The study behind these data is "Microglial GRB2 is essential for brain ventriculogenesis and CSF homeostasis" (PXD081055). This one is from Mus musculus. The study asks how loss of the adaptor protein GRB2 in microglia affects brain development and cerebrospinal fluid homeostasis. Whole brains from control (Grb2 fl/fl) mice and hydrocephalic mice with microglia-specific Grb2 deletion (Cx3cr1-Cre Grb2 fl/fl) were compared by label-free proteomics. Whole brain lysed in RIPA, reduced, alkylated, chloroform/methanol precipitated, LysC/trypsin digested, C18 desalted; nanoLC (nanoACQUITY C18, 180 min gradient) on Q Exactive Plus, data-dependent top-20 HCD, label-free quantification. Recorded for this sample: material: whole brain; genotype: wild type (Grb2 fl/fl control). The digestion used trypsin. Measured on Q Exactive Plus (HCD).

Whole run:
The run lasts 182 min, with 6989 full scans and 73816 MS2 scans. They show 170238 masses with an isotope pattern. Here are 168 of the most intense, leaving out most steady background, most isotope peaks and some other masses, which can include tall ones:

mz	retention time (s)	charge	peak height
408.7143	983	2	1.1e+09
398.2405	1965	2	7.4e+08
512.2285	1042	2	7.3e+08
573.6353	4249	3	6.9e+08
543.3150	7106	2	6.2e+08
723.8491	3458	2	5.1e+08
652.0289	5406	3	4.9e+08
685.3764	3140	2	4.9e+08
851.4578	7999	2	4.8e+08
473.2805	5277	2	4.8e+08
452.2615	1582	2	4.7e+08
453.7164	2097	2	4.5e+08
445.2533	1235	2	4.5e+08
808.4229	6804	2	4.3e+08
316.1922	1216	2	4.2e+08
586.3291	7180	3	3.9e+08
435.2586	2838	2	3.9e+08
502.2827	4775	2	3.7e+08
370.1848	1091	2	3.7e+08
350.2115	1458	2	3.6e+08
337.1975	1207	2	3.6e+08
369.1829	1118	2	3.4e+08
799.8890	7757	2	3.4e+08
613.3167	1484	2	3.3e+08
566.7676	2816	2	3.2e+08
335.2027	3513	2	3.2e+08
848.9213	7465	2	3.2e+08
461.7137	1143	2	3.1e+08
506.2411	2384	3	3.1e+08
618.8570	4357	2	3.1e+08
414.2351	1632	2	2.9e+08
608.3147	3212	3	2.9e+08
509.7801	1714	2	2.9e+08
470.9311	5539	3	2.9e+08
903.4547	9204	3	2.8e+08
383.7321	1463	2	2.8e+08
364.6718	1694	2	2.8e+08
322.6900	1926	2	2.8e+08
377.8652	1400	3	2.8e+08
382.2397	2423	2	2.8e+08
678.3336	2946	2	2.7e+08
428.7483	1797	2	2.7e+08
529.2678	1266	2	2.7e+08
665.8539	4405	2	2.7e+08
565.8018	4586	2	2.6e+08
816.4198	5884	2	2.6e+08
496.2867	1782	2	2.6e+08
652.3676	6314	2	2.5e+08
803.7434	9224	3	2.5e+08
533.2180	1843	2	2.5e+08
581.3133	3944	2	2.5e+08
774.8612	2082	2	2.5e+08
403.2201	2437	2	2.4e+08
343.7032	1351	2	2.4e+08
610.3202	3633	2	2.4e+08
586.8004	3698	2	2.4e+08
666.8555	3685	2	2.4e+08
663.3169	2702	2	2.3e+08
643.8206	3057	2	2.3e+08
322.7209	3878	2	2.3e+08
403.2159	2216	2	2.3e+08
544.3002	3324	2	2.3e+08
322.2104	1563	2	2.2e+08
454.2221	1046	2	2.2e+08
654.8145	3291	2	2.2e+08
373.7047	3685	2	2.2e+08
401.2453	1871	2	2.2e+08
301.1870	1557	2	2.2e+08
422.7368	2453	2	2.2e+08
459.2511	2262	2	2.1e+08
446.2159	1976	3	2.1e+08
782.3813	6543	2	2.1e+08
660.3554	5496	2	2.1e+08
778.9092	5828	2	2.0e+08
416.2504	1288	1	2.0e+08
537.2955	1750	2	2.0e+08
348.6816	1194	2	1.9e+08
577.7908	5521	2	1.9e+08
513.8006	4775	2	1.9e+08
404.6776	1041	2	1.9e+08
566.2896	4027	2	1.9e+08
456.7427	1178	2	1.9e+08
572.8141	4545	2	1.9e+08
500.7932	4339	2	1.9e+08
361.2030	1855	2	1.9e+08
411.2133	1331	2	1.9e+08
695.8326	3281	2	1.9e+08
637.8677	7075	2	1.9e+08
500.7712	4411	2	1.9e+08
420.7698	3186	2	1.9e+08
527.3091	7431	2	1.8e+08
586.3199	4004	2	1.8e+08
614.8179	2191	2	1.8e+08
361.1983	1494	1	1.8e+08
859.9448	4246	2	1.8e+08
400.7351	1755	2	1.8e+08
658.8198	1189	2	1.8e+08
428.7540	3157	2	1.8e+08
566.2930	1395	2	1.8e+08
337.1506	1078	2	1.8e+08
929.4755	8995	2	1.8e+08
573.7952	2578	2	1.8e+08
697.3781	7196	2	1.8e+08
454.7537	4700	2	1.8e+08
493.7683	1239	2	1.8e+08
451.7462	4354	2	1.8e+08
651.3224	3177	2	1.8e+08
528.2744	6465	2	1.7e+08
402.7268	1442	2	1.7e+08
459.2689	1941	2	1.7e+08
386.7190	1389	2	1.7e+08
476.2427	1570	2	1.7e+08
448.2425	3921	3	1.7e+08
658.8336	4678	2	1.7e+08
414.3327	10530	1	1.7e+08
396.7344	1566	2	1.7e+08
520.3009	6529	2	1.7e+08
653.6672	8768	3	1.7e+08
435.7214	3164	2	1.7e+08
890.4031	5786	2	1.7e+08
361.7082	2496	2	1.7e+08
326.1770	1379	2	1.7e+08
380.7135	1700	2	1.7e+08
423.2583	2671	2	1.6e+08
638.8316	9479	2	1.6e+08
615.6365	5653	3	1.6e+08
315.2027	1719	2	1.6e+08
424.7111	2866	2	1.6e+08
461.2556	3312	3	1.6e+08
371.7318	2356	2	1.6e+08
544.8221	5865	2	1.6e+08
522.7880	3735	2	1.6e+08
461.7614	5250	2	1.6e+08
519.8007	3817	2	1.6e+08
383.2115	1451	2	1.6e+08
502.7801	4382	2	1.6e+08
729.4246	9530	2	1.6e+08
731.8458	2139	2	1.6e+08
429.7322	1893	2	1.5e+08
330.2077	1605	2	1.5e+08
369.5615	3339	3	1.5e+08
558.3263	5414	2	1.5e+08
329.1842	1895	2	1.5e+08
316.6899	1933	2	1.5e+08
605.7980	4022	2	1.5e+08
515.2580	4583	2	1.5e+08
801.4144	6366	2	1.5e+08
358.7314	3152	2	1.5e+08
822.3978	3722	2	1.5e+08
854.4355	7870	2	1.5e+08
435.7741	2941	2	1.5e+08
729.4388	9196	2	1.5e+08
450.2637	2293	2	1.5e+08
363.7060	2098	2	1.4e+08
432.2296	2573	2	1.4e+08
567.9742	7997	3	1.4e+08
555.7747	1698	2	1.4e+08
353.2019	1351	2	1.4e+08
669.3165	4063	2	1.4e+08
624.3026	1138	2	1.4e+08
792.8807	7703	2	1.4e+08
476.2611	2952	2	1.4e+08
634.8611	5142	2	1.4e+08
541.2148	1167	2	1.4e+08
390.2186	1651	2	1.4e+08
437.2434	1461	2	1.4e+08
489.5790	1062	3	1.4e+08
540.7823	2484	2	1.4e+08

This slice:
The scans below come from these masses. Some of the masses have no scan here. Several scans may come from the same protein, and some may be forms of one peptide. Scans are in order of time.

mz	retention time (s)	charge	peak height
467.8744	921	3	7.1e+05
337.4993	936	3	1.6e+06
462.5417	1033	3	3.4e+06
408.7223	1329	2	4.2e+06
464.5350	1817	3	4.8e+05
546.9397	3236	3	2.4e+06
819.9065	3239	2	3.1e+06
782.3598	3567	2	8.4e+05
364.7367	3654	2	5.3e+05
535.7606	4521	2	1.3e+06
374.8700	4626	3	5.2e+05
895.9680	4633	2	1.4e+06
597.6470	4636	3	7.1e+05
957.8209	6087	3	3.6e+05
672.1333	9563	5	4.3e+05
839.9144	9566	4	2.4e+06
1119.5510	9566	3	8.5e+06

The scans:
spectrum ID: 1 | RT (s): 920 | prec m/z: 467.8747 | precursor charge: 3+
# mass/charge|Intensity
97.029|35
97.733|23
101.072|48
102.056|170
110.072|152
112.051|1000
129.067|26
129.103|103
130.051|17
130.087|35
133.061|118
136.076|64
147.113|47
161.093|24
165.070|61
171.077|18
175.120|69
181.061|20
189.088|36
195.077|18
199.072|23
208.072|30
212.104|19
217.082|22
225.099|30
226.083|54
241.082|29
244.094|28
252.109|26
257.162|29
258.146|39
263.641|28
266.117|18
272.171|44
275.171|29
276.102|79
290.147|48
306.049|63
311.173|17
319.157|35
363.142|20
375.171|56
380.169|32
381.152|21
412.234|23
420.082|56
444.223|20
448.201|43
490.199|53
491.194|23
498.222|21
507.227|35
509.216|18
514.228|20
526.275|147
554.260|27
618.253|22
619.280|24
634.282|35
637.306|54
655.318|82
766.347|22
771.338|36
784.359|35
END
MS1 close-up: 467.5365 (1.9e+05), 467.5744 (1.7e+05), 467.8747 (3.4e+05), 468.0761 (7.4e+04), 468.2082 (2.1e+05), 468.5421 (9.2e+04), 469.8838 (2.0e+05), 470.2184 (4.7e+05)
Peak annotations: 101.072 [imm. Q], 102.056 [imm. E], 110.072 [imm. H], 129.103 [y1-H2O], 130.087 [y1-NH3], 147.113 [y1], 212.104 [b2-CH4SO], 226.083 [internal EGG-H2O], 244.094 [internal EGG], 252.109 [internal GGH], 257.162 [y2-H2O], 258.146 [y2-NH3], 263.641 [y5^2], 275.171 [y2], 276.102 [b2], 311.173 [b3-CH4SO], 319.157 [y6-H2O^2], 375.171 [b3], 380.169 [internal GGHQ], 381.152 [internal EGGH], 412.234 [y3], 448.201 [y8-NH3^2], 490.199 [b4], 514.228 [y9^2], 526.275 [y5], 554.260 [b5-CH4SO], 618.253 [b5], 619.280 [y11-NH3^2], 637.306 [y6-H2O], 655.318 [y6], 766.347 [y7-H2O], 784.359 [y7]
Peptide matches:
1. M[Oxidation]QVDQEEGGHQK	99%
Protein: Heat shock 70 kDa protein 4L (Hspa4l, P48722)

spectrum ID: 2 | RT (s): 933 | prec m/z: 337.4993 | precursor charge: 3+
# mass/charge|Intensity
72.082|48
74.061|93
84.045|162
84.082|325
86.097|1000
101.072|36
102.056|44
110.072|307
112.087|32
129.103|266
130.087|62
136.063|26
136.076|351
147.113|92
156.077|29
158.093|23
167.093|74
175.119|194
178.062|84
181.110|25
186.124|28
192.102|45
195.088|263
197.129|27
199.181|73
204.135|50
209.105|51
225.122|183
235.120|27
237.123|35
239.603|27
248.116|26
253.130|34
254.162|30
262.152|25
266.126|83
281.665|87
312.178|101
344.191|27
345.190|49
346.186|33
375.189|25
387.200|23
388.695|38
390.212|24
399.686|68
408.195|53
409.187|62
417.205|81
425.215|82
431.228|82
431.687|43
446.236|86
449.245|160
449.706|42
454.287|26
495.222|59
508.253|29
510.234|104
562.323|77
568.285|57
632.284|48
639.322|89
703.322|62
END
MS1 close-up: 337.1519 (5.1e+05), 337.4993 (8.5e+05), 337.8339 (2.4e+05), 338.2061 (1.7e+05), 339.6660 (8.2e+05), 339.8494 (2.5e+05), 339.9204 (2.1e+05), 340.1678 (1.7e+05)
Peak annotations: 74.061 [y1^2], 84.082 [imm. K-NH3], 86.097 [imm. L/I], 110.072 [imm. H], 129.103 [y1-H2O], 130.087 [y1-NH3], 147.113 [y1], 186.124 [y2-H2O], 204.135 [y2], 239.603 [y5-NH3^2], 248.116 [y5^2], 266.126 [internal GHA], 344.191 [y4-CH4SO], 408.195 [y4], 431.228 [y5-CH4SO], 495.222 [y5], 568.285 [y6-CH4SO], 632.284 [y6], 639.322 [y7-CH4SO], 703.322 [y7]
Peptide matches:
1. IGHAHSGM[Oxidation]GK	99%
Protein: Synapsin-2 (Syn2, Q64332)

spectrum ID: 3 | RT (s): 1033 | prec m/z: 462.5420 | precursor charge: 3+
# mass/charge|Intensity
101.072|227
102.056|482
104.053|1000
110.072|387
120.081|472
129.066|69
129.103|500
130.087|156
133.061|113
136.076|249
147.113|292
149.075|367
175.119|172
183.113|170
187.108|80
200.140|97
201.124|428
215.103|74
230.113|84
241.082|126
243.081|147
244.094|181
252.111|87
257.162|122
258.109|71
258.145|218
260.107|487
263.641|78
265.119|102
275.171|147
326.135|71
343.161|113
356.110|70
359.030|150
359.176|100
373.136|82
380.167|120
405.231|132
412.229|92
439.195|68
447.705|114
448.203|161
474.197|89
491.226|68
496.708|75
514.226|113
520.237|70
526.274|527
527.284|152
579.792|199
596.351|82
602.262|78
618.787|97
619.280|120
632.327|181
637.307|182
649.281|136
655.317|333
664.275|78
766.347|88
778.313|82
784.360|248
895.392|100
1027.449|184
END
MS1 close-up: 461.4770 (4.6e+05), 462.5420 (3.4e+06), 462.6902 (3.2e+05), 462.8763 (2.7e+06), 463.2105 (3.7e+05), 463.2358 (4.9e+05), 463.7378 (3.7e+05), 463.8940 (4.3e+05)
Relative to scan 1, the neutral mass is about 16.00 Da lighter. The peaks in common include scan 1's y1, y2, y3, y5, y5^2, y6, y7 and y9^2. Shifted by that mass: that scan's b2 to 260.107, b3 to 359.176, b5 to 602.262.
Peak annotations: 101.072 [imm. Q], 102.056 [imm. E], 104.053 [imm. M], 110.072 [imm. H], 129.103 [y1-H2O], 130.087 [y1-NH3], 147.113 [y1], 187.108 [internal VD-CO], 215.103 [internal VD], 230.113 [internal QE-CO], 243.081 [b2-NH3], 244.094 [internal DQ], 252.111 [internal GGH], 257.162 [y2-H2O], 258.109 [internal QE], 258.145 [y2-NH3], 260.107 [b2], 263.641 [y5^2], 275.171 [y2], 343.161 [internal QVD], 359.176 [b3], 373.136 [internal DQE], 380.167 [internal GGHQ], 412.229 [y3], 447.705 [y8-H2O^2], 448.203 [y8-NH3^2], 514.226 [y9^2], 526.274 [y5], 602.262 [b5], 618.787 [y11-H2O^2], 619.280 [y11-NH3^2], 637.307 [y6-H2O], 655.317 [y6], 766.347 [y7-H2O], 784.360 [y7], 895.392 [y8-NH3], 1027.449 [y9]
Peptide matches:
1. MQVDQEEGGHQK	99%
Protein: Heat shock 70 kDa protein 4L (Hspa4l, P48722)

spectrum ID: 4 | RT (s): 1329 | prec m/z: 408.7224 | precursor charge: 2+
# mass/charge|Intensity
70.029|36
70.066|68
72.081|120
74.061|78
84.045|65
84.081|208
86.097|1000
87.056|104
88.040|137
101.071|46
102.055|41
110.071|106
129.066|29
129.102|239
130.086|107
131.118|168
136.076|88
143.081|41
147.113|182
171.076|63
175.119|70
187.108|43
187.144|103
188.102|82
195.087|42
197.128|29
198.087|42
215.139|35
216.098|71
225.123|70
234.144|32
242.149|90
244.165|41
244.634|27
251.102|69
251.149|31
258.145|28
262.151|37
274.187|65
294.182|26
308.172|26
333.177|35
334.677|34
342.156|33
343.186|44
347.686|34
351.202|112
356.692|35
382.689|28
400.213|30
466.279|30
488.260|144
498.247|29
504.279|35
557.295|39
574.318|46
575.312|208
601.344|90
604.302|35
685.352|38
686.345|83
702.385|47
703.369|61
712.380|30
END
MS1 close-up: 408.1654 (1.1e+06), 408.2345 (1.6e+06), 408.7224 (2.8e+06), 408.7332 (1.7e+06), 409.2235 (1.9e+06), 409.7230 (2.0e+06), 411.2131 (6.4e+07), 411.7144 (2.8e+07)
Peak annotations: 74.061 [imm. T], 84.081 [imm. K-NH3], 86.097 [imm. L/I], 87.056 [a1], 110.071 [imm. H], 129.102 [y1-H2O], 130.086 [y1-NH3], 147.113 [y1], 187.144 [internal TI-CO], 188.102 [a2], 195.087 [internal HG], 197.128 [internal TI-H2O], 198.087 [b2-H2O], 215.139 [internal TI], 216.098 [b2], 244.634 [y4^2], 251.149 [internal IH], 294.182 [y2], 308.172 [internal IHG], 342.156 [internal HGF], 343.186 [y6-NH3^2], 351.202 [y3], 488.260 [y4], 601.344 [y5], 702.385 [y6]
Peptide matches:
1. NTIHGFK	99%
Protein: Heat shock 70 kDa protein 4L (Hspa4l, P48722)

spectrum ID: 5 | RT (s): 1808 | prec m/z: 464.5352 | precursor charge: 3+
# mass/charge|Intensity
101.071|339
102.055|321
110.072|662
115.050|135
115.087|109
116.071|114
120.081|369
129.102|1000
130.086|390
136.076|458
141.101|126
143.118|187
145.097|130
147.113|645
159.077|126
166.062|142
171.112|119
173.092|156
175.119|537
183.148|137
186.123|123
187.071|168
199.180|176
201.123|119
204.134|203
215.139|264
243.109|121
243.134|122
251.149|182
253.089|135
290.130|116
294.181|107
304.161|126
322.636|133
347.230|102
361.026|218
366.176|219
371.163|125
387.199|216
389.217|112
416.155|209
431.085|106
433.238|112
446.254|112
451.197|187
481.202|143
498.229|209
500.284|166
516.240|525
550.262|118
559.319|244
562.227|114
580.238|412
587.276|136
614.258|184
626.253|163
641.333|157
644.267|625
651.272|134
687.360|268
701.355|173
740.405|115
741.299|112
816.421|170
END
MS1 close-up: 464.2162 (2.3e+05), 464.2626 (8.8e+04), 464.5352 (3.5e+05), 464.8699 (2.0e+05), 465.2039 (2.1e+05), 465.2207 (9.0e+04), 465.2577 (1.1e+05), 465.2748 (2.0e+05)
Peak annotations: 102.055 [imm. E], 110.072 [imm. H], 136.076 [imm. Y], 175.119 [y1], 304.161 [y2], 322.636 [b5^2], 366.176 [internal DHL], 371.163 [b6^2], 387.199 [y3-CH4SO], 416.155 [b3], 451.197 [y3], 481.202 [internal DHLD], 516.240 [y4-CH4SO], 562.227 [y4-H2O], 580.238 [y4], 587.276 [y5-CH4SO], 626.253 [b5-H2O], 644.267 [b5], 651.272 [y5]
Peptide matches:
1. YDHLDPAEM[Oxidation]ER	99%
Protein: Heat shock 70 kDa protein 4L (Hspa4l, P48722)

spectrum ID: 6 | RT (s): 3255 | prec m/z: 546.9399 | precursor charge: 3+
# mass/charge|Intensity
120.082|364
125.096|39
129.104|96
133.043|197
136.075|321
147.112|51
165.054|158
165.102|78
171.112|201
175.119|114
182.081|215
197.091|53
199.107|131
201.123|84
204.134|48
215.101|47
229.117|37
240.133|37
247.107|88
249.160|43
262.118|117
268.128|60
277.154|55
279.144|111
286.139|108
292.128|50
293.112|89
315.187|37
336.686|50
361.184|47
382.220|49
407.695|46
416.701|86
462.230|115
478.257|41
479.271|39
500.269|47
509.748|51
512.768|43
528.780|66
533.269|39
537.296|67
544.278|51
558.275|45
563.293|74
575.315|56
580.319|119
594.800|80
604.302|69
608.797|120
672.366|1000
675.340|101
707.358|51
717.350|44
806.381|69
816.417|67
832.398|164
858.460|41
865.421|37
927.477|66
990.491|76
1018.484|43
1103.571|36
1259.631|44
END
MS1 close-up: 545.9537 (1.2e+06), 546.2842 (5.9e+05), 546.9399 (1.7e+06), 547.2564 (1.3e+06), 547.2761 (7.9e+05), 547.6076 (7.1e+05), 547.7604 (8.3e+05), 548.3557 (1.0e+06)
Peak annotations: 133.043 [imm. C(cam)], 136.075 [imm. Y], 171.112 [a2], 182.081 [y1], 199.107 [b2], 292.128 [y2-H2O], 293.112 [y2-NH3], 382.220 [internal PQR], 479.271 [internal PPQR], 500.269 [b9^2], 528.780 [b10^2], 563.293 [b5-NH3], 580.319 [b5], 608.797 [b11^2]
Peptide matches:
1. TPPQRPPPQGC[Carbamidomethyl]LQY	90%
Protein: a variant or close relative of Synapsin-2 (Syn2, Q64332)

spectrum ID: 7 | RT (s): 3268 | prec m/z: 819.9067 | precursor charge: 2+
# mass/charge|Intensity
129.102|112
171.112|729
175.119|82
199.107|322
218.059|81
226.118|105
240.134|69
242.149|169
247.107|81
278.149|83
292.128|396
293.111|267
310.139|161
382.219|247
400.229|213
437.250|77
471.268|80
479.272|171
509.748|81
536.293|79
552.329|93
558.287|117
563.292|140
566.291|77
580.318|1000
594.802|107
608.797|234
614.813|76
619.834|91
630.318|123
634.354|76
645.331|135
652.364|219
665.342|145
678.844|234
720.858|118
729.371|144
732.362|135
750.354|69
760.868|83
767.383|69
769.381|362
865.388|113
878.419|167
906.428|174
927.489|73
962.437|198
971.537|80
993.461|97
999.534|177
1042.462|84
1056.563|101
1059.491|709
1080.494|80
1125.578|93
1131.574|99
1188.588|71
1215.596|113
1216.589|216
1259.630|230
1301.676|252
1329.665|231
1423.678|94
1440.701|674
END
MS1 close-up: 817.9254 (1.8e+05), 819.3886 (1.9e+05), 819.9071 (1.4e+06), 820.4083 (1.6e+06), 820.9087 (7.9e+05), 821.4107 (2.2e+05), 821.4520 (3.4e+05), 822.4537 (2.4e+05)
Same neutral mass as scan 6, at another charge and at about the same time. Recurring here: scan 6's b2, b5 and b11^2.
Peak annotations: 171.112 [a2], 199.107 [b2], 218.059 [internal GC[Carbamidomethyl]], 226.118 [internal PQ], 242.149 [internal LQ], 278.149 [b3-H2O], 292.128 [y2-H2O], 293.111 [y2-NH3], 310.139 [y2], 382.219 [internal PQR], 479.272 [internal PPQR], 563.292 [b5-NH3], 580.318 [b5], 608.797 [b11^2], 665.342 [b12^2], 720.858 [y12^2], 729.371 [b13^2], 760.868 [y13-NH3^2], 769.381 [y13^2], 865.388 [y7], 962.437 [y8], 971.537 [a9], 999.534 [b9], 1042.462 [y9-NH3], 1056.563 [b10], 1059.491 [y9], 1188.588 [a11], 1215.596 [y10], 1216.589 [b11], 1301.676 [a12], 1329.665 [b12], 1423.678 [y12-NH3], 1440.701 [y12]
Peptide matches:
1. TPPQRPPPQGC[Carbamidomethyl]LQY	99%
Protein: a variant or close relative of Synapsin-2 (Syn2, Q64332)

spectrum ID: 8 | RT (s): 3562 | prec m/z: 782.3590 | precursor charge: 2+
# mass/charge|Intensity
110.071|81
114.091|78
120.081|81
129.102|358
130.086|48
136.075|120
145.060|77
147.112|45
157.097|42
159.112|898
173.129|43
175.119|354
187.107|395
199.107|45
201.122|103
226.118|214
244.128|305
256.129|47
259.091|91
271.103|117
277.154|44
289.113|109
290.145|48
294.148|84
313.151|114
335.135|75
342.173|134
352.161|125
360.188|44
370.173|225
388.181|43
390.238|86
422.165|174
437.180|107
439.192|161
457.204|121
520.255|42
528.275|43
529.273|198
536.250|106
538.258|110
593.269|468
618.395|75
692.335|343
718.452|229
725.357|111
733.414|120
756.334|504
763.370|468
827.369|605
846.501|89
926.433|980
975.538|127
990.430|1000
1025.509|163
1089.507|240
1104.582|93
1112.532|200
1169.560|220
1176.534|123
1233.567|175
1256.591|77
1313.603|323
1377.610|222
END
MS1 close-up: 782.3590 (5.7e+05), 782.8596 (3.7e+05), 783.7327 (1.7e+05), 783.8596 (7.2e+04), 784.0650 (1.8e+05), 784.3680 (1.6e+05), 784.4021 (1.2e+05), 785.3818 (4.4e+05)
Peak annotations: 129.102 [internal VG-CO], 136.075 [imm. Y], 145.060 [internal GS], 157.097 [internal VG], 159.112 [a2], 175.119 [y1], 187.107 [b2], 226.118 [b3-H2O], 244.128 [b3], 289.113 [internal GSGS], 290.145 [y2], 313.151 [b4-H2O], 360.188 [a5], 370.173 [b5-H2O], 388.181 [b5], 437.180 [y3], 457.204 [b6-H2O], 529.273 [y5-CH4SO], 536.250 [y4], 593.269 [y5], 692.335 [y6-CH4SO], 756.334 [y6], 763.370 [y7-CH4SO], 827.369 [y7], 926.433 [y8-CH4SO], 990.430 [y8], 1089.507 [y9], 1112.532 [y10-CH4SO], 1169.560 [y11-CH4SO], 1176.534 [y10], 1256.591 [y12-CH4SO], 1313.603 [y13-CH4SO], 1377.610 [y13]
Peptide matches:
1. SVGSGSVYAYGVM[Oxidation]DR	99%
Protein: Proteasome subunit beta type-5 (Psmb5, O55234)

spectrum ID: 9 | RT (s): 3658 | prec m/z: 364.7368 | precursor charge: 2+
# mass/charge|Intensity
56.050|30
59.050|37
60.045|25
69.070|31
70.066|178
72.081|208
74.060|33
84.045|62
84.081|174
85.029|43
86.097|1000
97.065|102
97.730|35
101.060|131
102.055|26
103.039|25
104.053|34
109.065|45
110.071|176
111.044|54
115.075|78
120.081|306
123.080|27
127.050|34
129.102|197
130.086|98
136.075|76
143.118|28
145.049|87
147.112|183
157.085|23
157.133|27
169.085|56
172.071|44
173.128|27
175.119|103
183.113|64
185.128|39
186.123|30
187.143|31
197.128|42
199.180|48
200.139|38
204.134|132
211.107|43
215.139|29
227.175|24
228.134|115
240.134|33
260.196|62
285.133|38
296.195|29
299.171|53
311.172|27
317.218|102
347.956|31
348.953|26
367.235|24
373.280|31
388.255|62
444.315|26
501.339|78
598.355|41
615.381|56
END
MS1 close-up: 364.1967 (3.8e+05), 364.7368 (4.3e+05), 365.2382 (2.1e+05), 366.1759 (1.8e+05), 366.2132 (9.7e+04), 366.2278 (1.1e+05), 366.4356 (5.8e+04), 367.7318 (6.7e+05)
Peak annotations: 84.081 [imm. K-NH3], 86.097 [imm. L/I], 129.102 [y1-H2O], 130.086 [y1-NH3], 147.112 [y1], 186.123 [y2-H2O], 200.139 [a2], 204.134 [y2], 211.107 [b2-NH3], 228.134 [b2], 299.171 [internal NLA], 317.218 [y3], 388.255 [y4], 501.339 [y5], 598.355 [y6-NH3], 615.381 [y6]
Peptide matches:
1. LNLAIGK	99%
Protein: Nesprin-1 (Syne1, Q6ZWR6)

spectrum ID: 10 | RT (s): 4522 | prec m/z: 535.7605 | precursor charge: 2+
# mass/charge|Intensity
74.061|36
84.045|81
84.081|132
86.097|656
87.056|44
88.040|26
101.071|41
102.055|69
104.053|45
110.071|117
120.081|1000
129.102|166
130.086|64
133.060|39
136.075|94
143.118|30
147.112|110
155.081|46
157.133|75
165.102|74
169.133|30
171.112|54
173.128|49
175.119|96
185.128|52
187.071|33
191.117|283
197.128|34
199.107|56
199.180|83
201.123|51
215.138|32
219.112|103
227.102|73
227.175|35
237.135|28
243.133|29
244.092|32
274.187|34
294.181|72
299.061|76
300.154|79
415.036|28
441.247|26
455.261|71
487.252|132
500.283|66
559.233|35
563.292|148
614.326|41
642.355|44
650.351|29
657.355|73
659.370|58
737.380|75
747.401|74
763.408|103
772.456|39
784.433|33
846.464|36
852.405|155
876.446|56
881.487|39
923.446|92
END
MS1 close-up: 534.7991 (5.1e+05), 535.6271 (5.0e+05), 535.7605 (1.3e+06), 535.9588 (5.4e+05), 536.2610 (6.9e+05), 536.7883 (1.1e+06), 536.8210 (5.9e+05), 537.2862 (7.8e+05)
Peak annotations: 84.045 [imm. E-H2O], 84.081 [imm. K-NH3], 86.097 [imm. L/I], 87.056 [imm. N], 88.040 [imm. D], 102.055 [imm. E], 120.081 [imm. F], 129.102 [y1-H2O], 130.086 [y1-NH3], 147.112 [y1], 173.128 [internal SL-CO], 187.071 [internal AD], 191.117 [a2], 201.123 [internal SL], 219.112 [b2], 244.092 [internal NE], 294.181 [y2], 650.351 [y5], 737.380 [y6], 852.405 [y7], 923.446 [y8]
Peptide matches:
1. FADSLNEFK	99%
Protein: Rho GTPase-activating protein 26 (Arhgap26, Q6ZQ82)

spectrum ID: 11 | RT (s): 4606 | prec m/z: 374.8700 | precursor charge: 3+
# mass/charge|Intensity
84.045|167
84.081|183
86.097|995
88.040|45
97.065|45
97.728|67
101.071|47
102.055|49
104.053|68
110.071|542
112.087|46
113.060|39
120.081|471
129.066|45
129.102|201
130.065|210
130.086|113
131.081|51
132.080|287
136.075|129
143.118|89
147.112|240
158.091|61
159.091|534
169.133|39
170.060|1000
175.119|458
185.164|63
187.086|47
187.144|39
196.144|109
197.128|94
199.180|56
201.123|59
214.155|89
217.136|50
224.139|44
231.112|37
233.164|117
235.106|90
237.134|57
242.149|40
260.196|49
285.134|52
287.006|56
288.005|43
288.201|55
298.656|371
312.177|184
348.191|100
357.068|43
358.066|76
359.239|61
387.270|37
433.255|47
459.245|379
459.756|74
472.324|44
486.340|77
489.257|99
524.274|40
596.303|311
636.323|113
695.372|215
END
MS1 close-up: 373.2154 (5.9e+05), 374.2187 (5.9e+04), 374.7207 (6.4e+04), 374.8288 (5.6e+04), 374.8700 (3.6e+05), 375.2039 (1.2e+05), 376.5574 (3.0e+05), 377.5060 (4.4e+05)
Peak annotations: 84.045 [imm. Q-NH3], 86.097 [imm. L/I], 101.071 [imm. Q], 110.071 [imm. H], 112.087 [imm. R-NH3], 120.081 [imm. F], 158.091 [y1-NH3], 159.091 [imm. W], 175.119 [y1], 214.155 [internal QI-CO], 237.134 [internal VH], 242.149 [internal QI], 285.134 [internal HF], 298.656 [y4^2], 312.177 [y2], 348.191 [y5^2], 459.245 [y3], 596.303 [y4], 695.372 [y5]
Peptide matches:
1. WQIVHFHR	99%
Protein: Calcium/calmodulin-dependent protein kinase type II subunit alpha (Camk2a, P11798)

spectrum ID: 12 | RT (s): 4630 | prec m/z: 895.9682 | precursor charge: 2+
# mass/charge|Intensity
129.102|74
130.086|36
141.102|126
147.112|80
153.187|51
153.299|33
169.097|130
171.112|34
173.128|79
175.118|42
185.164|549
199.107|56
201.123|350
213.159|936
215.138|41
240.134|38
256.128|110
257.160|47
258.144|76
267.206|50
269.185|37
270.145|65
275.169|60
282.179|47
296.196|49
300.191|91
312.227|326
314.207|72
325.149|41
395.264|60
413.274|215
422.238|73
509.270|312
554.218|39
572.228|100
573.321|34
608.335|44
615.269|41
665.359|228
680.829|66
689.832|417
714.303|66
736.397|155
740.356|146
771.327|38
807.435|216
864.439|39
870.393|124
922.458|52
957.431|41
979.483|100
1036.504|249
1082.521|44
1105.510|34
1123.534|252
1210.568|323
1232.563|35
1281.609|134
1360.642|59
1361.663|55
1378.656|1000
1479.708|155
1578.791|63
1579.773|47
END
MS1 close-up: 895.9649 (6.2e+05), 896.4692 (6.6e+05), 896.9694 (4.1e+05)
Peak annotations: 129.102 [y1-H2O], 130.086 [y1-NH3], 141.102 [internal PA-CO], 147.112 [y1], 169.097 [internal PA], 171.112 [internal TP-CO], 173.128 [internal VT-CO], 185.164 [a2], 199.107 [internal TP], 201.123 [internal VT], 213.159 [b2], 256.128 [internal PAS], 257.160 [y2-H2O], 258.144 [y2-NH3], 270.145 [internal TPA], 275.169 [y2], 282.179 [internal VVT-H2O], 300.191 [internal VVT], 312.227 [b3], 395.264 [b4-H2O], 413.274 [b4], 422.238 [y3], 509.270 [y4], 608.335 [y5], 665.359 [y6], 680.829 [y15-H2O^2], 689.832 [y15^2], 736.397 [y7], 740.356 [y16^2], 807.435 [y8], 922.458 [y9], 979.483 [y10], 1036.504 [y11], 1123.534 [y12], 1210.568 [y13], 1281.609 [y14], 1360.642 [y15-H2O], 1378.656 [y15], 1479.708 [y16]
Peptide matches:
1. LVVTPASSGGDAAGVSFQK	99%
Protein: BTB/POZ domain-containing protein 17 (Btbd17, Q9DB72)

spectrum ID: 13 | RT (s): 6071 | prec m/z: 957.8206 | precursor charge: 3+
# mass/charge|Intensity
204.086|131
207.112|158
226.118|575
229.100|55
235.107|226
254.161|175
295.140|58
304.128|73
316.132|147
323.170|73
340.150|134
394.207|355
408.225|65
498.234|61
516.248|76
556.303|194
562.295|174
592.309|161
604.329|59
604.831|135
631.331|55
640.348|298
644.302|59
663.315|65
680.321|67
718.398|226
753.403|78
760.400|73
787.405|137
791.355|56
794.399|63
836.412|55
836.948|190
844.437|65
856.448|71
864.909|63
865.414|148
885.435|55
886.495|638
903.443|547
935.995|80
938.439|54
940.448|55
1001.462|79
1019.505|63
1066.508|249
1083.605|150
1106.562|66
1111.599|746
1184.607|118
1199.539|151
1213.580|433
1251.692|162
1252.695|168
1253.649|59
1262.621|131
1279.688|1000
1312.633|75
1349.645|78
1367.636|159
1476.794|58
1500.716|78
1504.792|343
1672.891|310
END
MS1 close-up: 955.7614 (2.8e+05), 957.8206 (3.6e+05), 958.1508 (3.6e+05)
Peak annotations: 207.112 [internal SF-CO], 226.118 [internal PQ], 235.107 [internal SF], 254.161 [b2], 323.170 [internal PQP], 340.150 [y3], 394.207 [internal PPAQ], 408.225 [b8^2], 556.303 [b11^2], 562.295 [internal PPPAQA], 592.309 [internal PQPAPT], 604.831 [b12^2], 640.348 [b13^2], 718.398 [b7], 836.948 [b17^2], 886.495 [b9], 935.995 [b19^2], 1001.462 [y10], 1083.605 [a11], 1111.599 [b11], 1184.607 [b25-NH3^2], 1251.692 [a13], 1252.695 [a13 13C], 1279.688 [b13], 1349.645 [y14-H2O], 1367.636 [y14], 1504.792 [b15], 1672.891 [b17]
Peptide matches:
1. RPPPAQAPAPQPAPQPAPTPSVGSSFFSS	90%
Protein: Synapsin-2 (Syn2, Q64332)

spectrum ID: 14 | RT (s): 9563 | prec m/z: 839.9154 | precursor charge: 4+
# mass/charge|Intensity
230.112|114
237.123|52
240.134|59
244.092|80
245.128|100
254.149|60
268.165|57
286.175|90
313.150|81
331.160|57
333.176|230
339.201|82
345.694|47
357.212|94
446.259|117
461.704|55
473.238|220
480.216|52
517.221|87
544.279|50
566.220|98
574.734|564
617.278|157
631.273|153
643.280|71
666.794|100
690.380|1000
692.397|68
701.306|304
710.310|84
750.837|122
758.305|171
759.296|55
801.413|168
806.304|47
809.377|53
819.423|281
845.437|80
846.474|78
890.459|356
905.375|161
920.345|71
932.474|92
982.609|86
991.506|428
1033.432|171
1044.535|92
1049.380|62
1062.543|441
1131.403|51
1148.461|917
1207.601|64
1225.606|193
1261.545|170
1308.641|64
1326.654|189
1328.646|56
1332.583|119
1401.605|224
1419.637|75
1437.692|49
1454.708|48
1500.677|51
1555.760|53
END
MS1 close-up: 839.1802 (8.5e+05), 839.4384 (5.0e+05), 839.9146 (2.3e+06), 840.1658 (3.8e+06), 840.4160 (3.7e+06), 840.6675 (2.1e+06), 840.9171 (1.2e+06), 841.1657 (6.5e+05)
Peak annotations: 230.112 [internal TQ], 244.092 [internal EN], 245.128 [internal PF], 268.165 [internal SVV-H2O], 286.175 [internal SVV], 313.150 [internal TQT-H2O], 331.160 [internal TQT], 333.176 [y3], 345.694 [y6^2], 357.212 [internal ASVV], 446.259 [y4], 473.238 [internal PFID], 480.216 [b4], 517.221 [b8^2], 544.279 [internal PFIDA], 566.220 [b9-NH3^2], 574.734 [b9^2], 631.273 [b10^2], 643.280 [b5], 666.794 [b11^2], 690.380 [y6], 701.306 [b12-H2O^2], 710.310 [b12^2], 750.837 [b13-H2O^2], 758.305 [b6], 801.413 [y7-H2O], 809.377 [b14^2], 819.423 [y7], 890.459 [y8], 905.375 [b7], 991.506 [y9], 1033.432 [b8], 1044.535 [y10-H2O], 1062.543 [y10], 1148.461 [b9], 1207.601 [y11-H2O], 1225.606 [y11], 1261.545 [b10], 1308.641 [y12-H2O], 1326.654 [y12], 1332.583 [b11], 1401.605 [b12-H2O], 1437.692 [y13-NH3], 1454.708 [y13], 1500.677 [b13-H2O], 1555.760 [y14]
Peptide matches:
1. VENHYDFQDIASVVALTQTYATAEPFIDAK	99%
Protein: Synapsin-2 (Syn2, Q64332)

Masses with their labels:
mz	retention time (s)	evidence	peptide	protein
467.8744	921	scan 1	M[Oxidation]QVDQEEGGHQK	Hspa4l
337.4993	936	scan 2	IGHAHSGM[Oxidation]GK	Syn2
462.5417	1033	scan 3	MQVDQEEGGHQK	Hspa4l
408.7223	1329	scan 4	NTIHGFK	Hspa4l
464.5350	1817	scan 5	YDHLDPAEM[Oxidation]ER	Hspa4l
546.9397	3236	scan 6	TPPQRPPPQGC[Carbamidomethyl]LQY	a variant or close relative of Syn2
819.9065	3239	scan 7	TPPQRPPPQGC[Carbamidomethyl]LQY	a variant or close relative of Syn2
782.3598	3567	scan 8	SVGSGSVYAYGVM[Oxidation]DR	Psmb5
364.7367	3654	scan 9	LNLAIGK	Syne1
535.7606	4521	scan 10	FADSLNEFK	Arhgap26
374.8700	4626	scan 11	WQIVHFHR	Camk2a
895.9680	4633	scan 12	LVVTPASSGGDAAGVSFQK	Btbd17
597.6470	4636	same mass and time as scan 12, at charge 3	LVVTPASSGGDAAGVSFQK	Btbd17
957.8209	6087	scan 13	RPPPAQAPAPQPAPQPAPTPSVGSSFFSS	Syn2
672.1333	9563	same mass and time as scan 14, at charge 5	VENHYDFQDIASVVALTQTYATAEPFIDAK	Syn2
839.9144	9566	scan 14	VENHYDFQDIASVVALTQTYATAEPFIDAK	Syn2
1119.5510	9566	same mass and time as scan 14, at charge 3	VENHYDFQDIASVVALTQTYATAEPFIDAK	Syn2

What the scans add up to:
- Scans 1, 3, 4 and 5: 3 peptides of Heat shock 70 kDa protein 4L (Hspa4l, P48722). These scans cover residues 62-68, 528-539 and 726-736 of its 838 residues.
- Scans 2, 6, 7, 13 and 14: 4 peptides of Synapsin-2 (Syn2, Q64332) or of its close relatives.